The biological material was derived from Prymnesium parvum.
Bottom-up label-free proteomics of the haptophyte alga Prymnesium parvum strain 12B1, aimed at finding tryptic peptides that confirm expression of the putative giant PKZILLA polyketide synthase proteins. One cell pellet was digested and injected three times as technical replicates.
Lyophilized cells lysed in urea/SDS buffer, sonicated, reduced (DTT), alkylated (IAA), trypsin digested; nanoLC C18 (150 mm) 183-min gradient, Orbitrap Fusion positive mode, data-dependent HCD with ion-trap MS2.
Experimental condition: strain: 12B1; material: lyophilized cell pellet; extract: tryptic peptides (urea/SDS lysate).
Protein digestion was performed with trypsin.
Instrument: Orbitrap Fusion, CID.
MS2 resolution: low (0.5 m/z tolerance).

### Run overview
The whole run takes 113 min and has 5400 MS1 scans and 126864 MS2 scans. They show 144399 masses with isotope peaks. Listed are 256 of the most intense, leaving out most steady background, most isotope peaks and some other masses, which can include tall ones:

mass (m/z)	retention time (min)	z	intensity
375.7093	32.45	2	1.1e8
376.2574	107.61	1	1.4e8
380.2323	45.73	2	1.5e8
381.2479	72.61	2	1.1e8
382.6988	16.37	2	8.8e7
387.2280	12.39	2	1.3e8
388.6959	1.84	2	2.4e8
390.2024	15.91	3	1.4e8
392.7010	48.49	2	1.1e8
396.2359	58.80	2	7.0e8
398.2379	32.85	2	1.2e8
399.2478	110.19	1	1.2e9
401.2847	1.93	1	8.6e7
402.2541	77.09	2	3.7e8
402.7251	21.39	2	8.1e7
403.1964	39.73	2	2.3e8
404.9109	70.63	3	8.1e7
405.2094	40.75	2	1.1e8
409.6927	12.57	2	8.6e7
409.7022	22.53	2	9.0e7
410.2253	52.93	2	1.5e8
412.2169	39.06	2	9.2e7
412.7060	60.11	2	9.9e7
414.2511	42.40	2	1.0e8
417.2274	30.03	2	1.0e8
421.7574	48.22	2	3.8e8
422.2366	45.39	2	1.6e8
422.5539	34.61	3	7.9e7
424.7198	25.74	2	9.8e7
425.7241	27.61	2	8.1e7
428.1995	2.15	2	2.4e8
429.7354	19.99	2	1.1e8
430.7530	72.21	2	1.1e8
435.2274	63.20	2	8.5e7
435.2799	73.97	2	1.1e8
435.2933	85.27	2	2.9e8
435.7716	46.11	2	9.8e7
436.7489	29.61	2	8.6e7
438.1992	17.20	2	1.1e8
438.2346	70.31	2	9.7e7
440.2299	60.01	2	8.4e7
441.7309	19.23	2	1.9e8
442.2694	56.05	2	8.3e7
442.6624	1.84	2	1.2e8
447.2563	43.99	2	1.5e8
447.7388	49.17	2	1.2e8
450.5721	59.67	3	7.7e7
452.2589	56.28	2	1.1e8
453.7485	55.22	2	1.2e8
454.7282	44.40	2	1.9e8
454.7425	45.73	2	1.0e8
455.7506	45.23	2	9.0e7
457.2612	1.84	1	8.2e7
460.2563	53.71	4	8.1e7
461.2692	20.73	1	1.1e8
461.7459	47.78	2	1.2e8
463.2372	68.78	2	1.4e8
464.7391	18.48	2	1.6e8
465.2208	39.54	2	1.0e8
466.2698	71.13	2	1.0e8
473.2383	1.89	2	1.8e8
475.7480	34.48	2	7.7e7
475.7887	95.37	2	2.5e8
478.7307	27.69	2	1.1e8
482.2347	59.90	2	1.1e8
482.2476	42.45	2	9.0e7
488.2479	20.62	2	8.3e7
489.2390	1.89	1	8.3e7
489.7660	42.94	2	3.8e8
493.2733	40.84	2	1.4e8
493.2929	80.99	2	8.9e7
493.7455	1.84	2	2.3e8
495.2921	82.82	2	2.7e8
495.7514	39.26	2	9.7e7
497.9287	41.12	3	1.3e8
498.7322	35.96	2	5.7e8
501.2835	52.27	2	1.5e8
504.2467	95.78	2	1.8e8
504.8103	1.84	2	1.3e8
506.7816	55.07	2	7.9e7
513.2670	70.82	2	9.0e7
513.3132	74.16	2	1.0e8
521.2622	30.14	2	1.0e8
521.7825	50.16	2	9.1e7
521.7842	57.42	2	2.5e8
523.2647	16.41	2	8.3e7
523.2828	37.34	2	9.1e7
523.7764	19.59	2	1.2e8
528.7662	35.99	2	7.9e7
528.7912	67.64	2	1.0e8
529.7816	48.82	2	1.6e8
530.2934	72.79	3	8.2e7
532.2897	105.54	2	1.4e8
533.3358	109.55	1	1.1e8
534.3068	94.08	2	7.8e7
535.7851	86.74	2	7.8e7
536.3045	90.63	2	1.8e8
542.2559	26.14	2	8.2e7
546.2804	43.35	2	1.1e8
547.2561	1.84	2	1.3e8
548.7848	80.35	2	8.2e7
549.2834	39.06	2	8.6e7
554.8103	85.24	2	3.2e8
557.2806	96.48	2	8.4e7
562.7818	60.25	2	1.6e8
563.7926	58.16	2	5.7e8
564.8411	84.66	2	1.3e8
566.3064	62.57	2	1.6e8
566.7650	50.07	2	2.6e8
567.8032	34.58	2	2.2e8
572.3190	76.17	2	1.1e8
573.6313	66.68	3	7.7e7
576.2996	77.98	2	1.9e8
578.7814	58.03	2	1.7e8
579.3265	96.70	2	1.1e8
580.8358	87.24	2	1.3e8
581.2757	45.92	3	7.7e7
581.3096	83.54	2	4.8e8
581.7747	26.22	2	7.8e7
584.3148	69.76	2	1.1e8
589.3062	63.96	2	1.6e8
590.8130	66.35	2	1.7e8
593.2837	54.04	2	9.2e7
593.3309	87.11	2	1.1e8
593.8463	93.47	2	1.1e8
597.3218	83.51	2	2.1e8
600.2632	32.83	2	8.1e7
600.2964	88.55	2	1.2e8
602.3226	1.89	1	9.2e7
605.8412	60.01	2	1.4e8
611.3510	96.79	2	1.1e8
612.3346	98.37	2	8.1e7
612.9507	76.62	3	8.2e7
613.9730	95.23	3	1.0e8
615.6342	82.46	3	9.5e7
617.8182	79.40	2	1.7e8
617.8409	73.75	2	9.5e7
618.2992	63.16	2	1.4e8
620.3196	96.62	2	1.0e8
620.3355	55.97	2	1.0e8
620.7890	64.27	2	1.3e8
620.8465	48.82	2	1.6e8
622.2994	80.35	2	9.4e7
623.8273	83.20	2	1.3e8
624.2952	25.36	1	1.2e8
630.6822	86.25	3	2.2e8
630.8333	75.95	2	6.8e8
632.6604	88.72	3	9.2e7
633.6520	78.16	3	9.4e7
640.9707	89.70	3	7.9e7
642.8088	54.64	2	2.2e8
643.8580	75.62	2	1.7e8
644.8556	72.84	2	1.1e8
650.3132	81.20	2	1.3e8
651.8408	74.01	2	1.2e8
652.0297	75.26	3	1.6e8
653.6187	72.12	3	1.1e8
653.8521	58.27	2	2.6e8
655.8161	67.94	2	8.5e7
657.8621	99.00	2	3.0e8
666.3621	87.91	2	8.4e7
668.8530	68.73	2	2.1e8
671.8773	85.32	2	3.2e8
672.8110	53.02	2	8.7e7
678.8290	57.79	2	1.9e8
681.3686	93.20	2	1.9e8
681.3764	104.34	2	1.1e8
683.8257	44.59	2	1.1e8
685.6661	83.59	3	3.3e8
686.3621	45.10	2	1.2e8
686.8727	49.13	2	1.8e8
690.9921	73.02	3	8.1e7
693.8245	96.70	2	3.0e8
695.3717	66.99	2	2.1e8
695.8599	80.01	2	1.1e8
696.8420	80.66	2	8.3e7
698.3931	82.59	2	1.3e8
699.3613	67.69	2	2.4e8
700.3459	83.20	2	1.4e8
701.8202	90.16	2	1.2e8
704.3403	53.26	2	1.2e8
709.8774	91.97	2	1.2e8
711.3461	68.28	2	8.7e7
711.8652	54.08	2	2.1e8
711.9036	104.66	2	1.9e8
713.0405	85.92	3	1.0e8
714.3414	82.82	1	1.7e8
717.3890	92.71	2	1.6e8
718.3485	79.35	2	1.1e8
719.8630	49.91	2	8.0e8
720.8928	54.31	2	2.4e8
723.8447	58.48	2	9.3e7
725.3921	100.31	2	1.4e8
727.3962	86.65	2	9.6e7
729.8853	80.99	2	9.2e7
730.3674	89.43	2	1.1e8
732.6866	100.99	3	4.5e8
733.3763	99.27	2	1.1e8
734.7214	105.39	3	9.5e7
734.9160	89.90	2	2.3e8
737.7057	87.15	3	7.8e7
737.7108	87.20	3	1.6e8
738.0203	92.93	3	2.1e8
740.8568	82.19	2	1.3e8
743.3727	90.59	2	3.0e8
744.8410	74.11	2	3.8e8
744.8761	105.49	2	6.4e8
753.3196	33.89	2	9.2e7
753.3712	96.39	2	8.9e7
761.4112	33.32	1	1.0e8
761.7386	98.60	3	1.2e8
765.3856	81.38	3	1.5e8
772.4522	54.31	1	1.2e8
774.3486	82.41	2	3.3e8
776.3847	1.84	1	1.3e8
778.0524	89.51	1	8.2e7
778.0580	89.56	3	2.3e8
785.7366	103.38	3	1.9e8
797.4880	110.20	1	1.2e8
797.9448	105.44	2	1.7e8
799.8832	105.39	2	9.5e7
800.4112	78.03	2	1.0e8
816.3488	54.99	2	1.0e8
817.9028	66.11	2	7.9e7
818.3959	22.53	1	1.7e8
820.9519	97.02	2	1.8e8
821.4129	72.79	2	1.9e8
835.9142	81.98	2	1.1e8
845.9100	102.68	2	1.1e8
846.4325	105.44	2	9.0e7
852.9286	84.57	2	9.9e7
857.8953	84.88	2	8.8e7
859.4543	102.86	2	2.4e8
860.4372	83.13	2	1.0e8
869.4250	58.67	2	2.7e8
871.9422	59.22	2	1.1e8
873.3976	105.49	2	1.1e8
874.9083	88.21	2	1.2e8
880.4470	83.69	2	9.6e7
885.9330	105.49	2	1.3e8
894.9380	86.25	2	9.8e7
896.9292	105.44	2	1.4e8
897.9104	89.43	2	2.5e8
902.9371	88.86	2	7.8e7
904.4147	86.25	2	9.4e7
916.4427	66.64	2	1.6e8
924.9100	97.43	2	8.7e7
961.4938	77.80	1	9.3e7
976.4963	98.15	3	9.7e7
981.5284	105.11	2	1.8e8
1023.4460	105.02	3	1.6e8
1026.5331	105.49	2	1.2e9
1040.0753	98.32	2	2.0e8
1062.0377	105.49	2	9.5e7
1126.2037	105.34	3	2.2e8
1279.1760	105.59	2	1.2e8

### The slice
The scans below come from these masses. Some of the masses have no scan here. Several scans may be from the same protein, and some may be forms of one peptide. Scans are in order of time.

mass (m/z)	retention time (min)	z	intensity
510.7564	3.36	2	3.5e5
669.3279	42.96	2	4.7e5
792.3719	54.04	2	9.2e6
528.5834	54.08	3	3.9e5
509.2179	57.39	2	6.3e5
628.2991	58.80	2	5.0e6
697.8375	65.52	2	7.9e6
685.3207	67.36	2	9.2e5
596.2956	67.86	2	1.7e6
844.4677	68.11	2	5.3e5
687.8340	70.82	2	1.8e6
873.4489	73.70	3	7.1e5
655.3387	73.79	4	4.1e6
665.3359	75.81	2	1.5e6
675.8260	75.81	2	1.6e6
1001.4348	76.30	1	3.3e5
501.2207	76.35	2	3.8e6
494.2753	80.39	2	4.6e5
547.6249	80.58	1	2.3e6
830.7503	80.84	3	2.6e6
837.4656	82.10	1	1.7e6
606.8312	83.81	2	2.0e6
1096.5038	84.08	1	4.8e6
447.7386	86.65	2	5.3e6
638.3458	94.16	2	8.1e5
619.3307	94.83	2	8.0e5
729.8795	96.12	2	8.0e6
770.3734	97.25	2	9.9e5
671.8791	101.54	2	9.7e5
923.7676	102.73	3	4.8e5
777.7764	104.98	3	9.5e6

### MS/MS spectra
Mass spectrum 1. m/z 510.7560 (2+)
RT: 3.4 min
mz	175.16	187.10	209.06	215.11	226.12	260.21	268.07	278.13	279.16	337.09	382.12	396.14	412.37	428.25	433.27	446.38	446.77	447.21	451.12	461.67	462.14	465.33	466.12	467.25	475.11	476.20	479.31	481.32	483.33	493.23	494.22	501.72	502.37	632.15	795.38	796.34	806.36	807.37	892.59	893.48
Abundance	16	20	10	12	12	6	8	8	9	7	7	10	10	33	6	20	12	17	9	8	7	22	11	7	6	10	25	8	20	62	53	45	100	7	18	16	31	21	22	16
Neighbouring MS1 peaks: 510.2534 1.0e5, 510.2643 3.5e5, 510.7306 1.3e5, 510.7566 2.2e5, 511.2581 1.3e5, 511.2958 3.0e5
Peptide matches:
  KPYGEAAER (confident)
Source protein: Solute carrier family 35 member B1 (AB1Y20_015239, A0AB34JX87)
Assigned peaks: precursor-H2O 2+ 501.72, b4-H2O 428.25, y8 892.59, y4 or b4 446.38, y7 795.38, y8 iso1 893.48, y1 175.16, b2 226.12, y8 2+ 446.77, b2-NH3 209.06, y6 632.15

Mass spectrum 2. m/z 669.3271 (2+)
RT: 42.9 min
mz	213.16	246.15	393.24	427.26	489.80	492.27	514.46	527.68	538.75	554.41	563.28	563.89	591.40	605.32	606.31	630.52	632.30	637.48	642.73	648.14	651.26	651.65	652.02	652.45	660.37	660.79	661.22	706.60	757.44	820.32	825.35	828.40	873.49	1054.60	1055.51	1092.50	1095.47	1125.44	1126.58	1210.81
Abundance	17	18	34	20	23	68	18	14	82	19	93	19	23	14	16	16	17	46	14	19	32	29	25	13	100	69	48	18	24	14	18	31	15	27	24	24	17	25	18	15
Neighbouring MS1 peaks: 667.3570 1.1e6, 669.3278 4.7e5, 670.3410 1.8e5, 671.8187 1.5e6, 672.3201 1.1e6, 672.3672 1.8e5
Peptide matches:
  VLASM(+15.99)NDVVM(+15.99)AR (confident)
Source protein: ornithine carbamoyltransferase (AB1Y20_003734, A0AB34J7E8)
Assigned peaks: precursor-H2O 2+ 660.37, y10 2+ 563.28, y4 492.27, y3 393.24, b8-H2O 828.40, y9 1054.60, y10 1125.44, b10 1092.50, y5 591.40, y10-H2O 2+ 554.41, y6 706.60, y2 246.15, y10 iso1 1126.58, b6 632.30, b2 213.16, y7 820.32

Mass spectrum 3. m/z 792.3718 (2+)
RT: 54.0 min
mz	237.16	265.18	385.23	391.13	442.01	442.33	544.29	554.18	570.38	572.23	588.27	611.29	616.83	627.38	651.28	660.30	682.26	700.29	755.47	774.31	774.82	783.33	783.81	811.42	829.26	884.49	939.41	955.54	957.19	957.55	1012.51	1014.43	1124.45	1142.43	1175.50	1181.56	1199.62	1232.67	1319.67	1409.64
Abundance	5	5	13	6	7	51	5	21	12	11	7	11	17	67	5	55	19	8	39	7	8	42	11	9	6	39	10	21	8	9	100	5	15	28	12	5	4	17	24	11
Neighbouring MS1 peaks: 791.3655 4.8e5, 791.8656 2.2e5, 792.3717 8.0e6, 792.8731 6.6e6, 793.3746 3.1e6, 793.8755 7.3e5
Peptide matches:
  TYSGYGAEQGQGPLR (confident)
Source protein: Aminotransferase class I/classII large domain-containing protein (AB1Y20_015274, A0AB34JX97)
Assigned peaks: y10 1012.51, y6 627.38, y13 2+ 660.30, y4 442.33, precursor-H2O 2+ 783.33, y7 755.47, y8 884.49, b11 1142.43, y13 1319.67, y9 955.54, b5-H2O 554.18, b7-H2O 682.26, y12 1232.67, y12 2+ 616.83, b11-H2O 1124.45, y3 385.23, y5 570.38, y11 1175.50, b5 572.23, b14 1409.64, b6-H2O 611.29, b9-H2O 939.41, b9 957.55, b8-H2O 811.42, b7 700.29, y11 2+ 588.27, b4-H2O 391.13, b8 829.26, a2 237.16, b12-H2O 1181.56, y13-H2O 2+ 651.28, b2 265.18, b10 1014.43, a5 544.29, b12 1199.62

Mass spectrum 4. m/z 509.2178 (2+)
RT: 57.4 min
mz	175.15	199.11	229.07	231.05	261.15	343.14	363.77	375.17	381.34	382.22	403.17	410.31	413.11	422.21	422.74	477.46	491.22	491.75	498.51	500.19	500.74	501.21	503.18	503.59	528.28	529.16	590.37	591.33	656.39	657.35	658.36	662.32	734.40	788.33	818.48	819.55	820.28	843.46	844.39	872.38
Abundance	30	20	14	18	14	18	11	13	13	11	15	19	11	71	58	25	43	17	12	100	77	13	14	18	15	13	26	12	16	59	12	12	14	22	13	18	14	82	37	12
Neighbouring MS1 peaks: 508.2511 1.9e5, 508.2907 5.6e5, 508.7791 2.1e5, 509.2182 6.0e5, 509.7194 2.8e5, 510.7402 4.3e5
Peptide matches:
  SSWEM(+15.99)FSK (confident)
Source protein: Aminotransferase class I/classII large domain-containing protein (AB1Y20_015274, A0AB34JX97)
Assigned peaks: precursor-H2O 2+ 500.19, y6 843.46, y6 2+ 422.21, y5 657.35, y6 iso1 844.39, b2 175.15, b3-H2O 343.14, y4 528.28, y3 381.34, y5 iso1 658.36

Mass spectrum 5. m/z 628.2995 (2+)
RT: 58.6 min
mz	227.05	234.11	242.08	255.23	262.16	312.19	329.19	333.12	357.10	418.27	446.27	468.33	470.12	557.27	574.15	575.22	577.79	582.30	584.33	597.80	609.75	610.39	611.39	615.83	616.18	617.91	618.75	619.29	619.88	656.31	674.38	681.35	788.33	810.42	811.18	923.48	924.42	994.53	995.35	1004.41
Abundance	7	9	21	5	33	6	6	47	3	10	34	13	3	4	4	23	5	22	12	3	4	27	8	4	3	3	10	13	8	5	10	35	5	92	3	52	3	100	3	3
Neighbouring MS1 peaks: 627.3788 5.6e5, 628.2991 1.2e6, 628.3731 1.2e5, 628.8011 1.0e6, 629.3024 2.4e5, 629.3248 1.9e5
Peptide matches:
  TC(+57.02)AIEVNSFSK (confident)
Source protein: Aminotransferase class I/classII large domain-containing protein (AB1Y20_015274, A0AB34JX97)
Assigned peaks: y9 994.53, y7 810.42, y8 923.48, b3 333.12, y6 681.35, b4 446.27, b2 262.16, b5 575.22, y5 582.30, precursor-H2O 2+ 619.29, y4 468.33, a4 418.27, b6 674.38, y2 or a2 234.11, y10 2+ 577.79, b7 788.33, b6-H2O 656.31, b5-H2O 557.27, y9 iso1 995.35, b9-H2O 1004.41, y8 iso1 924.42

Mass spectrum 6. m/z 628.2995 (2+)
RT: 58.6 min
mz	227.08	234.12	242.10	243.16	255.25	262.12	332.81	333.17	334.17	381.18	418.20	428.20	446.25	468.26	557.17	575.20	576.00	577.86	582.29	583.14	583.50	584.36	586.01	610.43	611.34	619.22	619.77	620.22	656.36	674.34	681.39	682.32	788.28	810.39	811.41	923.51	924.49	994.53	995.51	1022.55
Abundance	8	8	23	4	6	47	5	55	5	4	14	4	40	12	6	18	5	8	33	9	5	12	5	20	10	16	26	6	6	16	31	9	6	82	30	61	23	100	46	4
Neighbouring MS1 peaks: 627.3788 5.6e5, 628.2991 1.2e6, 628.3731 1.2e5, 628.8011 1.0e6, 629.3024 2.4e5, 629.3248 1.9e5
Same precursor as scan 5 and at about the same time. Shared peaks include that scan's b7, y4, y5, y6, y7, y8, y9 and y10 2+.
Peptide matches:
  TC(+57.02)AIEVNSFSK (confident)
Source protein: Aminotransferase class I/classII large domain-containing protein (AB1Y20_015274, A0AB34JX97)
Assigned peaks: y9 994.53, y7 810.39, y8 923.51, b3 333.17, b2 262.12, y9 iso1 995.51, b4 446.25, y5 582.29, y6 681.39, y7 iso1 811.41, y8 iso1 924.49, b5 575.20, b6 674.34, precursor-H2O 2+ 619.22, a4 418.20, y4 468.26, y5 iso1 583.14, y6 iso1 682.32, y2 or a2 234.12, y10 2+ 577.86, b7 788.28, b6-H2O 656.36, b5-H2O 557.17, y3 381.18, b9 1022.55, b4-H2O 428.20

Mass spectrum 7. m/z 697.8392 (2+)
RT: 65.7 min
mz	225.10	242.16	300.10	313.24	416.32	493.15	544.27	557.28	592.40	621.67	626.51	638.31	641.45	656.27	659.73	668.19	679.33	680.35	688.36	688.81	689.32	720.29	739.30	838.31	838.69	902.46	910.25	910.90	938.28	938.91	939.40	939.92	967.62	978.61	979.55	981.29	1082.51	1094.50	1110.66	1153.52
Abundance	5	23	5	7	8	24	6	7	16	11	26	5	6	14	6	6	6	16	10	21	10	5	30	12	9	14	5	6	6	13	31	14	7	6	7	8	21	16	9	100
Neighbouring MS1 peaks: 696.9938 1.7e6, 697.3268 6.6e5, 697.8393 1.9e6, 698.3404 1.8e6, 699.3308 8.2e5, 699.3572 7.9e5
Peptide matches:
  IQADEVFVSDGSK (confident)
Source protein: Aminotransferase class I/classII large domain-containing protein (AB1Y20_015274, A0AB34JX97)
Assigned peaks: y11 1153.52, y7 739.30, y5 493.15, b2 242.16, precursor-H2O 2+ 688.81, y10 1082.51, y6 592.40, b6 656.27, b8 902.46, y8 838.31, b5 557.28, y9 967.62, b3 313.24, y12 2+ 641.45, b6-H2O 638.31, b2-NH3 225.10

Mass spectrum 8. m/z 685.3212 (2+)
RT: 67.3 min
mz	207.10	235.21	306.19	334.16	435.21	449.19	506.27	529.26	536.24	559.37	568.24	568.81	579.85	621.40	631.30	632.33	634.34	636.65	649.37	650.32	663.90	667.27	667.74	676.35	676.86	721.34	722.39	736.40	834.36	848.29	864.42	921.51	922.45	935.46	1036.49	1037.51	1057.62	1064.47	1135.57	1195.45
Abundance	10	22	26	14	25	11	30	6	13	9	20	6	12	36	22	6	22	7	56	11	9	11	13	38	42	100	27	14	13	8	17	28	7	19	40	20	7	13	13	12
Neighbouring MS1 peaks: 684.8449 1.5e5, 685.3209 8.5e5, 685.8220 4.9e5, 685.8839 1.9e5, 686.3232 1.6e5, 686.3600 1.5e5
Peptide matches:
  AYVDSLSQAEMR (confident)
Source protein: glutamine--tRNA ligase (AB1Y20_022378, A0AB34JJC6)
Assigned peaks: y6 721.34, b6 649.37, y9 1036.49, precursor-H2O 2+ 676.35, y4 506.27, y8 921.51, y6 iso1 722.39, y2 or a3 306.19, y3 435.21, b2 235.21, y5 634.34, b6-H2O 631.30, y10 2+ 568.24, y9 iso1 1037.51, b9 935.46, b8 864.42, b3 334.16, b7 736.40, b10 1064.47, y10 1135.57, y7 834.36, b5 536.24, b11 1195.45, b4 449.19, b6 iso1 650.32, a2 207.10, y10-H2O 2+ 559.37, y8 iso1 922.45

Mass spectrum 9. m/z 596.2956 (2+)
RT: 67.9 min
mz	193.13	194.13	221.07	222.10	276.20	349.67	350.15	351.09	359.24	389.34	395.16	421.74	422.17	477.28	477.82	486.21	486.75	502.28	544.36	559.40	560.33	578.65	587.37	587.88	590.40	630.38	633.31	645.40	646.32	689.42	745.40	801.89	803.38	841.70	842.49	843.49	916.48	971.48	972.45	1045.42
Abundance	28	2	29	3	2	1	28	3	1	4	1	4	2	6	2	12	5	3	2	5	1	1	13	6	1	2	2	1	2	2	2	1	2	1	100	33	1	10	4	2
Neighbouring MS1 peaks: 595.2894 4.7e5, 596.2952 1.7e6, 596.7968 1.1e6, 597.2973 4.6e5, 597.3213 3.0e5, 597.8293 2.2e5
Peptide matches:
  GYEPDAGLLEK (confident)
Source protein: ornithine carbamoyltransferase (AB1Y20_003734, A0AB34J7E8)
Assigned peaks: y8 842.49, y8 iso1 843.49, b2 221.07, a2 193.13, b3 350.15, precursor-H2O 2+ 587.37, y9 2+ 486.21, y9 971.48, y9-H2O 2+ 477.28, y5 559.40, y8 2+ 421.74, y3 389.34, y9 iso1 972.45, b3 iso1 351.09, y4 502.28, b6 633.31, y6 630.38, b8 803.38, y2 276.20, b9 916.48, y5 iso1 560.33

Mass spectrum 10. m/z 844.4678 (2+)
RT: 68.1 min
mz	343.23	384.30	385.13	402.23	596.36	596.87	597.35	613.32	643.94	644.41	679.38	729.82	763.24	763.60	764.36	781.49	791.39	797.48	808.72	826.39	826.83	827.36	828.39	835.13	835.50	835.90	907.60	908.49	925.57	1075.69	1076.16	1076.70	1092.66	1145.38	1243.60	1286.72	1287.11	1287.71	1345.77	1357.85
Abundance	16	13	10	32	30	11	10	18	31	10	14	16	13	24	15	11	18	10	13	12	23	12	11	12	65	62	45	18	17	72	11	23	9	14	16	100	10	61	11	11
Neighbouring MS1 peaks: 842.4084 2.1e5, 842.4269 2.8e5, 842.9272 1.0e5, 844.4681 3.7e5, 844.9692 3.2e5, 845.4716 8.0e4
Peptide matches:
  QTTAPNPAPTLGPVPVK (probable)
Source protein: Calcyclin-binding protein (AB1Y20_019200, A0AB34JTZ1)
Assigned peaks: y13 1286.72, y11 1075.69, precursor-H2O 2+ 835.50, y9 907.60, b4 402.23, y13 2+ 643.94, y6 596.36, b6 613.32, y9 iso1 908.49, y3 343.23, y14 2+ 679.38, b4-H2O 384.30, y14 1357.85, b14 1345.77, b8 781.49, b11 1092.66

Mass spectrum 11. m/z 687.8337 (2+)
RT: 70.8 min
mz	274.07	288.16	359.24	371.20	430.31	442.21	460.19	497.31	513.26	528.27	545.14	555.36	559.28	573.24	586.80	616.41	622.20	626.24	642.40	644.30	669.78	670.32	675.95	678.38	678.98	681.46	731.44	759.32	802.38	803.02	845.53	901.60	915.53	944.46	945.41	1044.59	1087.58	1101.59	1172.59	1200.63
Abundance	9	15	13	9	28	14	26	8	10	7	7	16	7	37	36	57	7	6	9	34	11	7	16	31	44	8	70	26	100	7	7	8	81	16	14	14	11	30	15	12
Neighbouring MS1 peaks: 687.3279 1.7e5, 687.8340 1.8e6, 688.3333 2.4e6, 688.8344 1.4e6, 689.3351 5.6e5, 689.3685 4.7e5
Peptide matches:
  MAAGELADGEAALR (confident)
Source protein: glutamine--tRNA ligase (AB1Y20_022378, A0AB34JJC6)
Assigned peaks: y8 802.38, y9 915.53, y7 731.44, y6 616.41, precursor-H2O 2+ 678.98, b6 573.24, y12 2+ 586.80, b7 644.30, y11 1101.59, y4 430.31, b8 759.32, b5 460.19, b6-H2O 555.36, y2 288.16, y12 1172.59, y10 1044.59, b10 945.41, b5-H2O 442.21, y3 359.24, b13 1200.63, b12 1087.58, b3 274.07, y5 559.28, y13 2+ 622.20, a6 545.14, b7-H2O 626.24

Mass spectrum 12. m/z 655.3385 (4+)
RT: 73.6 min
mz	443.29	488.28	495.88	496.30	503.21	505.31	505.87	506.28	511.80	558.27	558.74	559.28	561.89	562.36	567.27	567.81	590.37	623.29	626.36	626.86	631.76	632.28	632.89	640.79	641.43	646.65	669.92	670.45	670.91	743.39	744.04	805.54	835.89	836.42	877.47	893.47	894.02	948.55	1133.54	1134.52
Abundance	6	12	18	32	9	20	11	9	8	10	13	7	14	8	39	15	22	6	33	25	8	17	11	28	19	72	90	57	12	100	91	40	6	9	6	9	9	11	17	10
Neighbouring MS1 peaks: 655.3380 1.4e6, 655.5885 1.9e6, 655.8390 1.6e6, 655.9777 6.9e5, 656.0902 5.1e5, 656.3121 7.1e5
Peptide matches:
  KVTNFDQDGQFSELPQTTKPPLK (probable)
Source protein: Uncharacterized protein (AB1Y20_000171, A0AB34K4P5)
Assigned peaks: y13 2+ 743.39, y12 2+ 669.92, b14 2+ 805.54, b10 2+ 567.27, y11 2+ 626.36, y13 3+ 496.30, b11 2+ 640.79, b5 590.37, y9 2+ 505.31, b10 1133.54, y10 2+ 561.89, b8 948.55, b10 iso1 1134.52, b9 2+ 503.21, y16 2+ 893.47, y15 2+ 836.42, b11-H2O 2+ 631.76, b4 443.29

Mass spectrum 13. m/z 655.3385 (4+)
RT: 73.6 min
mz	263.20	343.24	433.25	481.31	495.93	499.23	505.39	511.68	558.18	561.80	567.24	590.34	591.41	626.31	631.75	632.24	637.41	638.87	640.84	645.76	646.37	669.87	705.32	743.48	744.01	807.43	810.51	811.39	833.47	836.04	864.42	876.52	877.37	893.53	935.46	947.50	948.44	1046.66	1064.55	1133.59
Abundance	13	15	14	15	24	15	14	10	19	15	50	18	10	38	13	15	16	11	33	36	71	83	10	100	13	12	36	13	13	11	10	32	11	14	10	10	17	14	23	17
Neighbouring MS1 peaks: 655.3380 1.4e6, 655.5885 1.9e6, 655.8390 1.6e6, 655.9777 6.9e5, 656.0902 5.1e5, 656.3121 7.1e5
The same precursor as scan 12 and at about the same time. Shared peaks include that scan's b11 2+, y9 2+, y10 2+, y11 2+, y12 2+, y13 2+, y15 2+ and y16 2+.
Peptide matches:
  KVTNFDQDGQFSELPQTTKPPLK (probable)
Source protein: Uncharacterized protein (AB1Y20_000171, A0AB34K4P5)
Assigned peaks: y13 2+ 743.48, y12 2+ 669.87, b10 2+ 567.24, y11 2+ 626.31, b11 2+ 640.84, b5 590.34, b8 948.44, b10 1133.59, y10 2+ 561.80, y16 2+ 893.53, y9 2+ 505.39, b7 833.47, y14 2+ 807.43, y17 3+ 638.87, y15 2+ 836.04, b6 705.32

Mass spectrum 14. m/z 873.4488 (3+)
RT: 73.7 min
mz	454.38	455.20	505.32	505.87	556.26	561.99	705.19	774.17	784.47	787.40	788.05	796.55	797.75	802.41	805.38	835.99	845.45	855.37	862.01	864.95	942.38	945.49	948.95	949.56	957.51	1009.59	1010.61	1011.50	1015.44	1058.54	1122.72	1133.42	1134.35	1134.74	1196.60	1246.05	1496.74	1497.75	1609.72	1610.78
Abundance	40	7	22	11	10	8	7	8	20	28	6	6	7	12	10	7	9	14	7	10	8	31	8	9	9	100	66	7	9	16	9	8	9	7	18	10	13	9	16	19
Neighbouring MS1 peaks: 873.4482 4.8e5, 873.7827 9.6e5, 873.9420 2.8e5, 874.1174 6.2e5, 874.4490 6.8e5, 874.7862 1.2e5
The same neutral mass as scan 12, in a different charge state and at about the same time. Recurring here: that scan's b10, b14 2+, y9 2+, y10 2+ and y15 2+.
Peptide matches:
  KVTNFDQDGQFSELPQTTKPPLK (probable)
Source protein: Uncharacterized protein (AB1Y20_000171, A0AB34K4P5)
Assigned peaks: y9 1009.59, y9 iso1 1010.61, y4 454.38, b21 3+ 787.40, y9 2+ 505.32, y7 784.47, b14 iso1 1610.78, b14 1609.72, b13 1496.74, b14 2+ 805.38, y22 2+ 1246.05, b13 iso1 1497.75, y10 1122.72, y17 2+ 957.51, y18 2+ 1015.44, b10 1133.42, y10 2+ 561.99, y4 iso1 455.20, y15 2+ 835.99, y21 3+ 797.75, b14-H2O 2+ 796.55

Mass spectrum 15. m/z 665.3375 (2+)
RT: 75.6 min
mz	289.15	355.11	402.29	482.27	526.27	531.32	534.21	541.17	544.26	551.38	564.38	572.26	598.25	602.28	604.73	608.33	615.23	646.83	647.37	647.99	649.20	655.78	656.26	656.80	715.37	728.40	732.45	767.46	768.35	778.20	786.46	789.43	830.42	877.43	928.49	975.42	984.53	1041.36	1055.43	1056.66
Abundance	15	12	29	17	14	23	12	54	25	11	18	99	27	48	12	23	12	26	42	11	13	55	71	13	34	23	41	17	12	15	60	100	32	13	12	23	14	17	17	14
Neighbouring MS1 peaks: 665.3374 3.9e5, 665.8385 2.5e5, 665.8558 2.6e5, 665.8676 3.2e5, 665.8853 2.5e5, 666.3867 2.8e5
Peptide matches:
  DASGGGVALAELGGR (confident)
Source protein: STAS domain-containing protein (AB1Y20_006440, A0AB34IXH6)
Assigned peaks: y13 2+ 572.26, precursor-H2O 2+ 656.26, y8 786.46, y6 602.28, y7 715.37, y4 402.29, b7 544.26, y5 531.32, b9 728.40, y3 289.15, b7-H2O 526.27, b8 615.23, b11 928.49

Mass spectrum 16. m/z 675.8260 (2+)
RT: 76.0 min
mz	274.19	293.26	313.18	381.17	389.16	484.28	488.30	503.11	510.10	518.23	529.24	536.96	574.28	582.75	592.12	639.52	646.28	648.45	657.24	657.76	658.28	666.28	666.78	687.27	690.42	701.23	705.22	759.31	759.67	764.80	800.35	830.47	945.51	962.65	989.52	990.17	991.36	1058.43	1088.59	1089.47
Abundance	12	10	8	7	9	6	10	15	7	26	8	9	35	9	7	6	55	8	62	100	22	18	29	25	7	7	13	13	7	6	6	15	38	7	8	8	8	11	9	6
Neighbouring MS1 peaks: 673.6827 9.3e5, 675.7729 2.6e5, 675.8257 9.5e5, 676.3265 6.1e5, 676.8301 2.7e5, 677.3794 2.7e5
Peptide matches:
  EYIDAIQEDVR (confident)
Source protein: glutamine--tRNA ligase (AB1Y20_022378, A0AB34JJC6)
Assigned peaks: y5 646.28, y8 945.51, b5-H2O 574.28, precursor-H2O 2+ 666.78, y4 518.23, b6-H2O 687.27, y7 830.47, b4-H2O 503.11, y6 759.31, b6 705.22, y2 274.19, y9 1058.43, b2 293.26, y3 389.16, b8 962.65, b5 592.12

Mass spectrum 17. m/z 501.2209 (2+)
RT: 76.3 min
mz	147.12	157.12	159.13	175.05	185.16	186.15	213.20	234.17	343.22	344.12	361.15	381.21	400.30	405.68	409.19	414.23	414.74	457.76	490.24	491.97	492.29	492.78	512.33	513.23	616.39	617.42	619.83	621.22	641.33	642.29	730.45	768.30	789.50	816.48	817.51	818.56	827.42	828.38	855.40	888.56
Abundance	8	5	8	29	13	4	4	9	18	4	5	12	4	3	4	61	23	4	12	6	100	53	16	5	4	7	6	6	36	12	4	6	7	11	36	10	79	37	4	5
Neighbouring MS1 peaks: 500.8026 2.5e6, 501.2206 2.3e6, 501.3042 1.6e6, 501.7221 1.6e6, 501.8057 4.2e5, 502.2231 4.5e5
Relative to scan 4, this peptide measures about 15.99 Da lighter. Shared peaks include scan 4's b2 and y3. Moved by the same mass, divided by the ion's charge: scan 4's y4 to 512.33, y5 to 641.33, y6 to 827.42, y6 2+ to 414.23.
Peptide matches:
  SSWEMFSK (confident)
Source protein: Aminotransferase class I/classII large domain-containing protein (AB1Y20_015274, A0AB34JX97)
Assigned peaks: precursor-H2O 2+ 492.29, y6 827.42, y6 2+ 414.23, y6 iso1 828.38, y5 641.33, b2 175.05, b3-H2O 343.22, y4 512.33, b4 490.24, y3 381.21, y5 iso1 642.29, y2 234.17, immonium W 159.13, b5 621.22, b6 768.30, b3 361.15, b2-H2O 157.12, y4 iso1 513.23, y7 2+ 457.76, b7 855.40

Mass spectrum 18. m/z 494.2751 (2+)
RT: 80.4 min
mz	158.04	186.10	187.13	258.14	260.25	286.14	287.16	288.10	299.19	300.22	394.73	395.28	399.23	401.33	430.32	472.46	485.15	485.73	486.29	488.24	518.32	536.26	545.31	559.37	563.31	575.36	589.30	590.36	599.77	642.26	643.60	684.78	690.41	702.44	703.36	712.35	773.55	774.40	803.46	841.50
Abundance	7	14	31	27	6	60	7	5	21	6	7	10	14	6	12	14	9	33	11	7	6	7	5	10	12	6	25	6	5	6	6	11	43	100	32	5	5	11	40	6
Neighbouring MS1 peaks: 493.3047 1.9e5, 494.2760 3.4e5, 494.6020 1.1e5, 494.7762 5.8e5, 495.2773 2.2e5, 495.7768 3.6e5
Peptide matches:
  VWLALEEK (probable)
Source protein: GST N-terminal domain-containing protein (AB1Y20_012529, A0AB34IIS0)
Assigned peaks: y6 702.44, b2 286.14, precursor-H2O 2+ 485.73, y6 iso1 703.36, a2 or y2-H2O 258.14, y5 589.30, b3 399.23, y5 iso1 590.36, b7 841.50, y4 518.32, b6 712.35

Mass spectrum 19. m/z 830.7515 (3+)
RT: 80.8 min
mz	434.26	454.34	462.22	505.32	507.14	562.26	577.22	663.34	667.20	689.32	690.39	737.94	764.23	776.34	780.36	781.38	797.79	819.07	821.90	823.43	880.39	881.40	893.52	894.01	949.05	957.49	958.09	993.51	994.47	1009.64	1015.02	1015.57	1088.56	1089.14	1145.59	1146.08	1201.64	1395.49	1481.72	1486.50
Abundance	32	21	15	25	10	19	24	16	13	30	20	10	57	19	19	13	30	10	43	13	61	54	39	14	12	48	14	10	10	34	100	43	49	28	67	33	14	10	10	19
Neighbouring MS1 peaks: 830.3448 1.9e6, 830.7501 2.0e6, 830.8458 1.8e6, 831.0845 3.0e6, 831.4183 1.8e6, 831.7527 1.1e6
Relative to scan 14, the neutral mass is about 128.09 Da lighter. The peaks in common include scan 14's y4, y9, y9 2+, y10 2+, y17 2+, y18 2+ and y21 3+. Shifted by that mass: scan 14's b14 to 1481.72 (b13 here).
Peptide matches:
  VTNFDQDGQFSELPQTTKPPLK (probable)
Source protein: Uncharacterized protein (AB1Y20_000171, A0AB34K4P5)
Assigned peaks: y18 2+ 1015.02, y20 2+ 1145.59, y20 3+ 764.23, y19 2+ 1088.56, y17 2+ 957.49, y16 2+ 893.52, y9 1009.64, y21 3+ 797.79, y9 2+ 505.32, b5 577.22, y4 454.34, y10 2+ 562.26, b4 462.22, b13 1481.72

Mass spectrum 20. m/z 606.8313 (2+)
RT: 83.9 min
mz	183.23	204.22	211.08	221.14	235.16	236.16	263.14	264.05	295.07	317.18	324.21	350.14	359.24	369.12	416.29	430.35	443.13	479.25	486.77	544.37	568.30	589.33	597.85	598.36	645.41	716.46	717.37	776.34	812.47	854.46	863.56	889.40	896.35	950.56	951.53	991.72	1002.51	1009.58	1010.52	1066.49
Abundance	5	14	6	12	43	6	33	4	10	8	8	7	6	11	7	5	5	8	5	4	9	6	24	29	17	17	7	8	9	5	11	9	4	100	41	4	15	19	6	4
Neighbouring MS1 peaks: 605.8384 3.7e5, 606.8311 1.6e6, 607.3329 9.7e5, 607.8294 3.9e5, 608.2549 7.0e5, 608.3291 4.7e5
Peptide matches:
  YVSFATQVLGK (confident)
Source protein: Solute carrier family 35 member B1 (AB1Y20_015239, A0AB34JX87)
Assigned peaks: y9 950.56, a2 235.16, y9 iso1 951.53, b2 263.14, precursor-H2O 2+ 597.85, b9 1009.58, y7 716.46, y6 645.41, y2 204.22, y8 863.56, b5 568.30, y3 317.18, b4-H2O 479.25, b3 350.14, y4 416.29, y7 iso1 717.37, b9 iso1 1010.52, b8 896.35, b10 1066.49, y5 544.37

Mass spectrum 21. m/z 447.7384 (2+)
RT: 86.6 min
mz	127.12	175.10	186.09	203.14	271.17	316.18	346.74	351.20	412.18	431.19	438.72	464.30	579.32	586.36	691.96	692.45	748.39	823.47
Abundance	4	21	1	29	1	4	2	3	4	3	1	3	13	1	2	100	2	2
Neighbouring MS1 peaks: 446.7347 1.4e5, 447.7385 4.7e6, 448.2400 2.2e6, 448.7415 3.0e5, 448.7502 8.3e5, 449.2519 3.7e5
Peptide matches:
  AMLDLGFK (confident)
Source protein: Aminotransferase class I/classII large domain-containing protein (AB1Y20_015274, A0AB34JX97)
Assigned peaks: y6 692.45, b2 203.14, a2 175.10, y5 579.32, y7 2+ 412.18, b3 316.18, y3 351.20, y4 464.30, b4 431.19, y7 823.47, b7 748.39

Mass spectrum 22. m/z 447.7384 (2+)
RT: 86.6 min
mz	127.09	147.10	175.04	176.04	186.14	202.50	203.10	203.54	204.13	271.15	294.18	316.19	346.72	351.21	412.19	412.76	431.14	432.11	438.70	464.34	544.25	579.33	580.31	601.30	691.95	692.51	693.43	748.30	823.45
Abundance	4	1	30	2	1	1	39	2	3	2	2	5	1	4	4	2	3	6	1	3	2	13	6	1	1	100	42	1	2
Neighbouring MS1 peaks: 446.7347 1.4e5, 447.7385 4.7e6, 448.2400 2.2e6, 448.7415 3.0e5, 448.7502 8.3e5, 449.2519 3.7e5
Same precursor as scan 21 and at about the same time. The peaks in common include that scan's b2, b3, b4, y3, y4, y5, y6 and y7 2+.
Peptide matches:
  AMLDLGFK (confident)
Source protein: Aminotransferase class I/classII large domain-containing protein (AB1Y20_015274, A0AB34JX97)
Assigned peaks: y6 692.51, y6 iso1 693.43, b2 203.10, a2 175.04, y5 579.33, y5 iso1 580.31, b3 316.19, y3 351.21, y7 2+ 412.19, y4 464.34, b4 431.14, b5 544.25, y2 294.18, y1 147.10, b6 601.30

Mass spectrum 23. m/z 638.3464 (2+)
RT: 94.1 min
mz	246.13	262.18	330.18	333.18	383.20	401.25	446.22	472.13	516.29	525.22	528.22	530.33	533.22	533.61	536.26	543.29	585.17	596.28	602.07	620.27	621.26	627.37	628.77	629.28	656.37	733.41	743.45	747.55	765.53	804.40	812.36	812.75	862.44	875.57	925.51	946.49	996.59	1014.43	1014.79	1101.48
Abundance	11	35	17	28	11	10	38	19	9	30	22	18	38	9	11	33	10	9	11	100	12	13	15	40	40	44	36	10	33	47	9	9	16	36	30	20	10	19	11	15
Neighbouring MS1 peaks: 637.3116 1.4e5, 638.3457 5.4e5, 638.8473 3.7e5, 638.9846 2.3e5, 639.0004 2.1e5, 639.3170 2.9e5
Peptide matches:
  SELAAALSSIASR (confident)
Source protein: Asparagine synthetase domain-containing protein (AB1Y20_000417, A0AB34K5A2)
Assigned peaks: y6 620.27, y8 804.40, y7 733.41, b7 656.37, precursor-H2O 2+ 629.28, y4 446.22, y5 533.22, y9 875.57, b8 743.45, y2 262.18, b6 543.29, b10-H2O 925.51, b6-H2O 525.22, y3 333.18, y10 946.49, b11 1014.43, b5 472.13, y11 2+ 530.33, b3 330.18, b12 1101.48, y6 iso1 621.26, b4-H2O 383.20, b11-H2O 996.59, b4 401.25, b9-H2O 812.36, y5-NH3 516.29

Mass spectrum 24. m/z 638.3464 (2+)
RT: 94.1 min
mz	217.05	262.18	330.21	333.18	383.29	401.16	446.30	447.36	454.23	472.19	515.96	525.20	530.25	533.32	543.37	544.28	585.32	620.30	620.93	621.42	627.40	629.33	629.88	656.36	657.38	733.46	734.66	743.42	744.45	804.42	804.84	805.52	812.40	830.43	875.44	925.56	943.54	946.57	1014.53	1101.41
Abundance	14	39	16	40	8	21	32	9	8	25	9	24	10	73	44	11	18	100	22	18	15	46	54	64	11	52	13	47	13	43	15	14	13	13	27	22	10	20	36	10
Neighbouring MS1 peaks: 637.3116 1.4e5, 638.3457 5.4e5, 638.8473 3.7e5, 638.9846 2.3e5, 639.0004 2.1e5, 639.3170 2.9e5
Same precursor as scan 23 and at about the same time. Shared peaks include scan 23's y4, y5, y6, y7, y8, y9, y10 and y11 2+.
Peptide matches:
  SELAAALSSIASR (confident)
Source protein: Asparagine synthetase domain-containing protein (AB1Y20_000417, A0AB34K5A2)
Assigned peaks: y6 620.30, y5 533.32, b7 656.36, y7 733.46, b8 743.42, precursor-H2O 2+ 629.33, b6 543.37, y8 804.42, y3 333.18, y2 262.18, b11 1014.53, y4 446.30, y9 875.44, b5 472.19, b6-H2O 525.20, b10-H2O 925.56, b4 401.16, y10 946.57, b3 330.21, b2 217.05, b9 830.43, b8 iso1 744.45, y7 iso1 734.66, b9-H2O 812.40, b7 iso1 657.38, b6 iso1 544.28, y11 2+ 530.25, b10 943.54, y4 iso1 447.36, b5-H2O 454.23, b4-H2O 383.29

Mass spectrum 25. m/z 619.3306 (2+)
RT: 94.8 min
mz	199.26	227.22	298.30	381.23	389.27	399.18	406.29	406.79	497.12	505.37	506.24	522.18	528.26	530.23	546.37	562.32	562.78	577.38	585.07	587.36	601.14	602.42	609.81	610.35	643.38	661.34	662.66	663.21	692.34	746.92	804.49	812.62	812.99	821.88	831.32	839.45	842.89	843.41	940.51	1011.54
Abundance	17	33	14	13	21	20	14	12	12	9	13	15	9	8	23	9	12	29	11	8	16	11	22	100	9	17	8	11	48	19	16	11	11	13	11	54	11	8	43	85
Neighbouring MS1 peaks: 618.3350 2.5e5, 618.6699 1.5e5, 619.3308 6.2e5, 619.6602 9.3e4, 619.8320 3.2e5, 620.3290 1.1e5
Peptide matches:
  LLATFDGMTLR (confident)
Source protein: Asparagine synthetase domain-containing protein (AB1Y20_000417, A0AB34K5A2)
Assigned peaks: precursor-H2O 2+ 610.35, y9 1011.54, y7 839.45, y6 692.34, y8 940.51, b2 227.22, y5 577.38, b5 546.37, y3 389.27, b4 399.18, a2 199.26, b6 661.34, b3 298.30, y9 2+ 506.24, b4-H2O 381.23, y10 2+ 562.78, b6-H2O 643.38, b5-H2O 528.26

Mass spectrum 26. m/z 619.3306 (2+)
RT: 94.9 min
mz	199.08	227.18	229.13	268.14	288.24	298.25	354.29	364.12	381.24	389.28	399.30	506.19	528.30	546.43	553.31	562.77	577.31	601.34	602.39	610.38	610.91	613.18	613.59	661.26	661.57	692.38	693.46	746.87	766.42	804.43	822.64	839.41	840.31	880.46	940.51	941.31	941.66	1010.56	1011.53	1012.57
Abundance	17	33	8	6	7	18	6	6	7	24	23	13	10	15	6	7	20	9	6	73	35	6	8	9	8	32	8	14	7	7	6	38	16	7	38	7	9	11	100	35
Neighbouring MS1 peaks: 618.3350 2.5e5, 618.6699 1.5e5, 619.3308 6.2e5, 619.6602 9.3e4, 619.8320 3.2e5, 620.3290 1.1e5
The same precursor as scan 25 and at about the same time. The peaks in common include that scan's y3, y5, y6, y7, y8, y9, y9 2+ and y10 2+.
Peptide matches:
  LLATFDGMTLR (confident)
Source protein: Asparagine synthetase domain-containing protein (AB1Y20_000417, A0AB34K5A2)
Assigned peaks: y9 1011.53, precursor-H2O 2+ 610.38, y7 839.41, y8 940.51, y9 iso1 1012.57, b2 227.18, y6 692.38, y3 389.28, b4 399.30, y5 577.31, b3 298.25, a2 199.08, y7 iso1 840.31, b5 546.43, y9 2+ 506.19, b5-H2O 528.30, b6 661.26, y6 iso1 693.46, b4-H2O 381.24, y8 iso1 941.31, y2 288.24, y10 2+ 562.77

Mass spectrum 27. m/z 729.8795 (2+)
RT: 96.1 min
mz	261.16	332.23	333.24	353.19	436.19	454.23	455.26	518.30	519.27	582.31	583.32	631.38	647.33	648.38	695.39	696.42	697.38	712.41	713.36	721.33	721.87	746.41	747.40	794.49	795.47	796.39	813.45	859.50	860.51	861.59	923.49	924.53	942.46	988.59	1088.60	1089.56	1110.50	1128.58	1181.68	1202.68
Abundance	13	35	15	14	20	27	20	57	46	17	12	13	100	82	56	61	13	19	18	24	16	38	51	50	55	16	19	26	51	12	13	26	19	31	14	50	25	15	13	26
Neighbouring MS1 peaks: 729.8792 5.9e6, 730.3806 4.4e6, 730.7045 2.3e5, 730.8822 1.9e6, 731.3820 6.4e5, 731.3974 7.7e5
Peptide matches:
  EQLTQLVEWANK (confident)
Source protein: Aminotransferase class I/classII large domain-containing protein (AB1Y20_015274, A0AB34JX97)
Assigned peaks: y5 647.33, b6-NH3 696.42, y4 518.30, b6-H2O 695.39, b7-NH3 795.47, b7-H2O 794.49, y6 746.41, y3 332.23, b4-H2O 454.23, y7 859.50, b8-NH3 924.53, b9-NH3 1110.50, b5-H2O 582.31, b7-NH3 iso1 796.39, b3-H2O 353.19, y9 1088.60, b10-NH3 1181.68, b6-NH3 iso1 697.38, y2 261.16, b8-H2O 923.49

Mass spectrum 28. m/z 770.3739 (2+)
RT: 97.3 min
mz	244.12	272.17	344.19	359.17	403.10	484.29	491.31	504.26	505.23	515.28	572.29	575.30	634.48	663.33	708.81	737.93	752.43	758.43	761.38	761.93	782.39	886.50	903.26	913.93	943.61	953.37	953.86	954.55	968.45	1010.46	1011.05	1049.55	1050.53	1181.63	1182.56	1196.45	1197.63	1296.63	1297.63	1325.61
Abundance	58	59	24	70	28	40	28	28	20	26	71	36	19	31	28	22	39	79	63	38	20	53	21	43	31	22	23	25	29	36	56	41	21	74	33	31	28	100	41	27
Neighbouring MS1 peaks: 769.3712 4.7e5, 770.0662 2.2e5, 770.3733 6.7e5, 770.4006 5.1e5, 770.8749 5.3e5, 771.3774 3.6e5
Peptide matches:
  TLEFYQWGGVDPK (confident)
Source protein: Heme oxygenase (AB1Y20_020810, A0AB34JZ87)
Assigned peaks: b11 1296.63, y7 758.43, b10 1181.63, y6 572.29, y3 359.17, precursor-H2O 2+ 761.38, y2 244.12, y8 886.50, y9 1049.55, b11 iso1 1297.63, b10 iso1 1182.56, y11 2+ 663.33, y10 1196.45, b7 968.45, b4 491.31, y10 iso1 1197.63, y11 1325.61, y5 515.28, b3 344.19, y9 iso1 1050.53, b6 782.39

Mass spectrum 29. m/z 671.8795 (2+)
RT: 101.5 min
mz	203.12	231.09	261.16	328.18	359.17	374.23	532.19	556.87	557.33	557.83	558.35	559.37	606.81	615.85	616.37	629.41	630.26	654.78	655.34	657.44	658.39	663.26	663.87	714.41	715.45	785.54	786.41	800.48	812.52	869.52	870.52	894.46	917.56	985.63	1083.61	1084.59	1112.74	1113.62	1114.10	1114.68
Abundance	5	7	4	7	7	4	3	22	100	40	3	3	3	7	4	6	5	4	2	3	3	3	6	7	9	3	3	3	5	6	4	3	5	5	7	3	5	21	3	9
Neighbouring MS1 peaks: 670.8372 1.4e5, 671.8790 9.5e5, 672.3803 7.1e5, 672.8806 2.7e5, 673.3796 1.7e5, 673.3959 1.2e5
Peptide matches:
  MVPVMAGGLLLGGK (confident)
Source protein: Solute carrier family 35 member B1 (AB1Y20_015239, A0AB34JX87)
Assigned peaks: y12 2+ 556.87, a8 715.45, b2 231.09, y8 714.41, b3 328.18, b6 629.41, a2 203.12, y12 1112.74, y3 261.16, y4 374.23, y9 785.54, y7 657.44

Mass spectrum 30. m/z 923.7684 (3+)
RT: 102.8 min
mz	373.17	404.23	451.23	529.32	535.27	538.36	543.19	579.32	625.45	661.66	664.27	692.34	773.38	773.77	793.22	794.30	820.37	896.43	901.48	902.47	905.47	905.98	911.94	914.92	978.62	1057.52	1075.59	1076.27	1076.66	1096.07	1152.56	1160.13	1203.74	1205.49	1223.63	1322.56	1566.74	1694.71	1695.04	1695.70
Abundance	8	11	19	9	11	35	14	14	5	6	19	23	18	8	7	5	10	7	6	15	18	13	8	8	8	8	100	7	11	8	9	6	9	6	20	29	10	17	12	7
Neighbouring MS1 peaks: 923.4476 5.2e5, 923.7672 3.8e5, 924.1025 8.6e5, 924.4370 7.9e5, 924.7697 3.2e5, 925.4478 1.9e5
Peptide matches:
  VLSEC(+57.02)AIESYAVDEQPGTQLQFER (confident)
Source protein: glutamine--tRNA ligase (AB1Y20_022378, A0AB34JJC6)
Assigned peaks: y9 1075.59, y9 2+ 538.36, b12 1322.56, y5 692.34, b11 1223.63, y3 451.23, b7 773.38, b15 1694.71, b8 902.47, y4 579.32, y6 820.37, b14 1566.74, b10 1152.56, y10 1203.74, b20 2+ 1096.07, y13 2+ 773.77, y8 978.62, y9-H2O 1057.52, b16 2+ 896.43, b11-H2O 1205.49, b21 2+ 1160.13

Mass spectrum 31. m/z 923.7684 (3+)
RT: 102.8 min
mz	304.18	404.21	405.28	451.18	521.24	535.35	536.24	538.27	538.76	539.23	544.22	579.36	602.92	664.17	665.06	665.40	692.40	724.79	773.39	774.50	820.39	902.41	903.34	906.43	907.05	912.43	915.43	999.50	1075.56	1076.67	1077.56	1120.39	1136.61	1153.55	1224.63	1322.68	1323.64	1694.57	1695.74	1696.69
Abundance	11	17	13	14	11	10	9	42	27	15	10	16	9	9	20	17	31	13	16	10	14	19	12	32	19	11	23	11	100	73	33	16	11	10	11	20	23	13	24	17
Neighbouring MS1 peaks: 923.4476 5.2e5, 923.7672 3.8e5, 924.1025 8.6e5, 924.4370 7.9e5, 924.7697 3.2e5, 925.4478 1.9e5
The same precursor as scan 30 and at about the same time. Recurring here: that scan's b8, b12, y3, y4, y5, y6, y9 and y9 2+.
Peptide matches:
  VLSEC(+57.02)AIESYAVDEQPGTQLQFER (probable)
Source protein: glutamine--tRNA ligase (AB1Y20_022378, A0AB34JJC6)
Assigned peaks: y9 1075.56, y9 iso1 1076.67, y9 2+ 538.27, y5 692.40, b12 1322.68, b8 902.41, b7 773.39, y4 579.36, y3 451.18, y6 820.39, y12 2+ 724.79, b8 iso1 903.34, b22-H2O 2+ 1224.63, y2 304.18, b7 iso1 774.50

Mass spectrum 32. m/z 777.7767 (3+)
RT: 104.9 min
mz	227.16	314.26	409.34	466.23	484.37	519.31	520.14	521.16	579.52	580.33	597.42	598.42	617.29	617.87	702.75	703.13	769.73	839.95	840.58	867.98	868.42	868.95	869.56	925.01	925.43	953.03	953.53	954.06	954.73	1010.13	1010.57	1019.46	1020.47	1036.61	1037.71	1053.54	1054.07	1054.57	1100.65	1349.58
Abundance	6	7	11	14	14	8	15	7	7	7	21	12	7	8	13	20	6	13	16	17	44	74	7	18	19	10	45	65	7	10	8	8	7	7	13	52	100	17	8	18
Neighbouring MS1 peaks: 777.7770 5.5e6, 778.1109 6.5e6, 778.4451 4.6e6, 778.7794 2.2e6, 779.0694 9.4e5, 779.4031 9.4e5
Peptide matches:
  IISLGIGDTTQPVPTHILSGLAK (probable)
Source protein: Aminotransferase class I/classII large domain-containing protein (AB1Y20_015274, A0AB34JX97)
Assigned peaks: y21 2+ 1053.54, y17 2+ 868.42, b6 597.42, y18 2+ 925.01, b5-H2O 466.23, b5 484.37, y16 2+ 839.95, y21 3+ 702.75, b4-H2O 409.34, y19 2+ 953.03, y10-NH3 1019.46, y22-H2O 2+ 1100.65, y12 2+ 617.29, y10 1036.61, b6-NH3 580.33, b6-H2O 579.52, b2 227.16

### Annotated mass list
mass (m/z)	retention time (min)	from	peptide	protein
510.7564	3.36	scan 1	KPYGEAAER	Solute carrier family 35 member B1 (A0AB34JX87)
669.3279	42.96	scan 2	VLASM(+15.99)NDVVM(+15.99)AR	ornithine carbamoyltransferase (A0AB34J7E8)
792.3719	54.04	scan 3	TYSGYGAEQGQGPLR	Aminotransferase class I/classII large domain-containing protein (A0AB34JX97)
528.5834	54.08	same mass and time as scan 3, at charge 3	TYSGYGAEQGQGPLR	Aminotransferase class I/classII large domain-containing protein (A0AB34JX97)
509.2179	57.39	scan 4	SSWEM(+15.99)FSK	Aminotransferase class I/classII large domain-containing protein (A0AB34JX97)
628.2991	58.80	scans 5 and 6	TC(+57.02)AIEVNSFSK	Aminotransferase class I/classII large domain-containing protein (A0AB34JX97)
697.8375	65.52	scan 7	IQADEVFVSDGSK	Aminotransferase class I/classII large domain-containing protein (A0AB34JX97)
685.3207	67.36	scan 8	AYVDSLSQAEMR	glutamine--tRNA ligase (A0AB34JJC6)
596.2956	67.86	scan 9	GYEPDAGLLEK	ornithine carbamoyltransferase (A0AB34J7E8)
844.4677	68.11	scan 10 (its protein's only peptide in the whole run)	QTTAPNPAPTLGPVPVK	Calcyclin-binding protein (A0AB34JTZ1) (rests on one peptide)
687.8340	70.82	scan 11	MAAGELADGEAALR	glutamine--tRNA ligase (A0AB34JJC6)
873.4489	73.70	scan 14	KVTNFDQDGQFSELPQTTKPPLK	Uncharacterized protein (A0AB34K4P5)
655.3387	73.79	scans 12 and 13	KVTNFDQDGQFSELPQTTKPPLK	Uncharacterized protein (A0AB34K4P5)
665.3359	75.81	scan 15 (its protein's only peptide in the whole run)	DASGGGVALAELGGR	STAS domain-containing protein (A0AB34IXH6) (rests on one peptide)
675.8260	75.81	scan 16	EYIDAIQEDVR	glutamine--tRNA ligase (A0AB34JJC6)
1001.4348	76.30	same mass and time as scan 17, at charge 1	SSWEMFSK	Aminotransferase class I/classII large domain-containing protein (A0AB34JX97)
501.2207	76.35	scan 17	SSWEMFSK	Aminotransferase class I/classII large domain-containing protein (A0AB34JX97)
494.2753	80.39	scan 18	VWLALEEK	GST N-terminal domain-containing protein (A0AB34IIS0)
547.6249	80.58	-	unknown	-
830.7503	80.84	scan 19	VTNFDQDGQFSELPQTTKPPLK	Uncharacterized protein (A0AB34K4P5)
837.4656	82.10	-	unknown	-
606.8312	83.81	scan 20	YVSFATQVLGK	Solute carrier family 35 member B1 (A0AB34JX87)
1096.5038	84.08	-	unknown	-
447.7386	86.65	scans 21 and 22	AMLDLGFK	Aminotransferase class I/classII large domain-containing protein (A0AB34JX97)
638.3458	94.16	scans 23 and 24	SELAAALSSIASR	Asparagine synthetase domain-containing protein (A0AB34K5A2)
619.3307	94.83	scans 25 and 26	LLATFDGMTLR	Asparagine synthetase domain-containing protein (A0AB34K5A2)
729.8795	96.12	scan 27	EQLTQLVEWANK	Aminotransferase class I/classII large domain-containing protein (A0AB34JX97)
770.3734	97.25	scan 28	TLEFYQWGGVDPK	Heme oxygenase (A0AB34JZ87)
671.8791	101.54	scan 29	MVPVMAGGLLLGGK	Solute carrier family 35 member B1 (A0AB34JX87)
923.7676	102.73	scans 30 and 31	VLSEC(+57.02)AIESYAVDEQPGTQLQFER	glutamine--tRNA ligase (A0AB34JJC6)
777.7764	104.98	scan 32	IISLGIGDTTQPVPTHILSGLAK	Aminotransferase class I/classII large domain-containing protein (A0AB34JX97)

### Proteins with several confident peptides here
- Scans 1, 20 and 29: 3 peptides of Solute carrier family 35 member B1 (AB1Y20_015239, A0AB34JX87). These scans cover residues 33-41, 99-109 and 113-126 of its 347 residues.
- Scans 2 and 9: 2 peptides of ornithine carbamoyltransferase (AB1Y20_003734, A0AB34J7E8). These scans cover residues 125-136 and 217-227 of its 341 residues.
- Scans 3, 4, 5, 6, 7, 17, 21, 22, 27 and 32: 7 peptides of Aminotransferase class I/classII large domain-containing protein (AB1Y20_015274, A0AB34JX97). These scans cover residues 82-104, 114-128, 140-152, 241-252, 284-294, 372-379 and 397-404 of its 451 residues.
- Scans 8, 11, 16, 30 and 31: 4 peptides of glutamine--tRNA ligase (AB1Y20_022378, A0AB34JJC6). These scans cover residues 185-195, 230-241, 271-284 and 615-638 of its 669 residues.
- Scans 12, 13, 14 and 19: 2 peptides of Uncharacterized protein (AB1Y20_000171, A0AB34K4P5). These scans cover residues 30-52 of its 177 residues.
- Scans 23, 24, 25 and 26: 2 peptides of Asparagine synthetase domain-containing protein (AB1Y20_000417, A0AB34K5A2). These scans cover residues 8-20 and 100-110 of its 341 residues.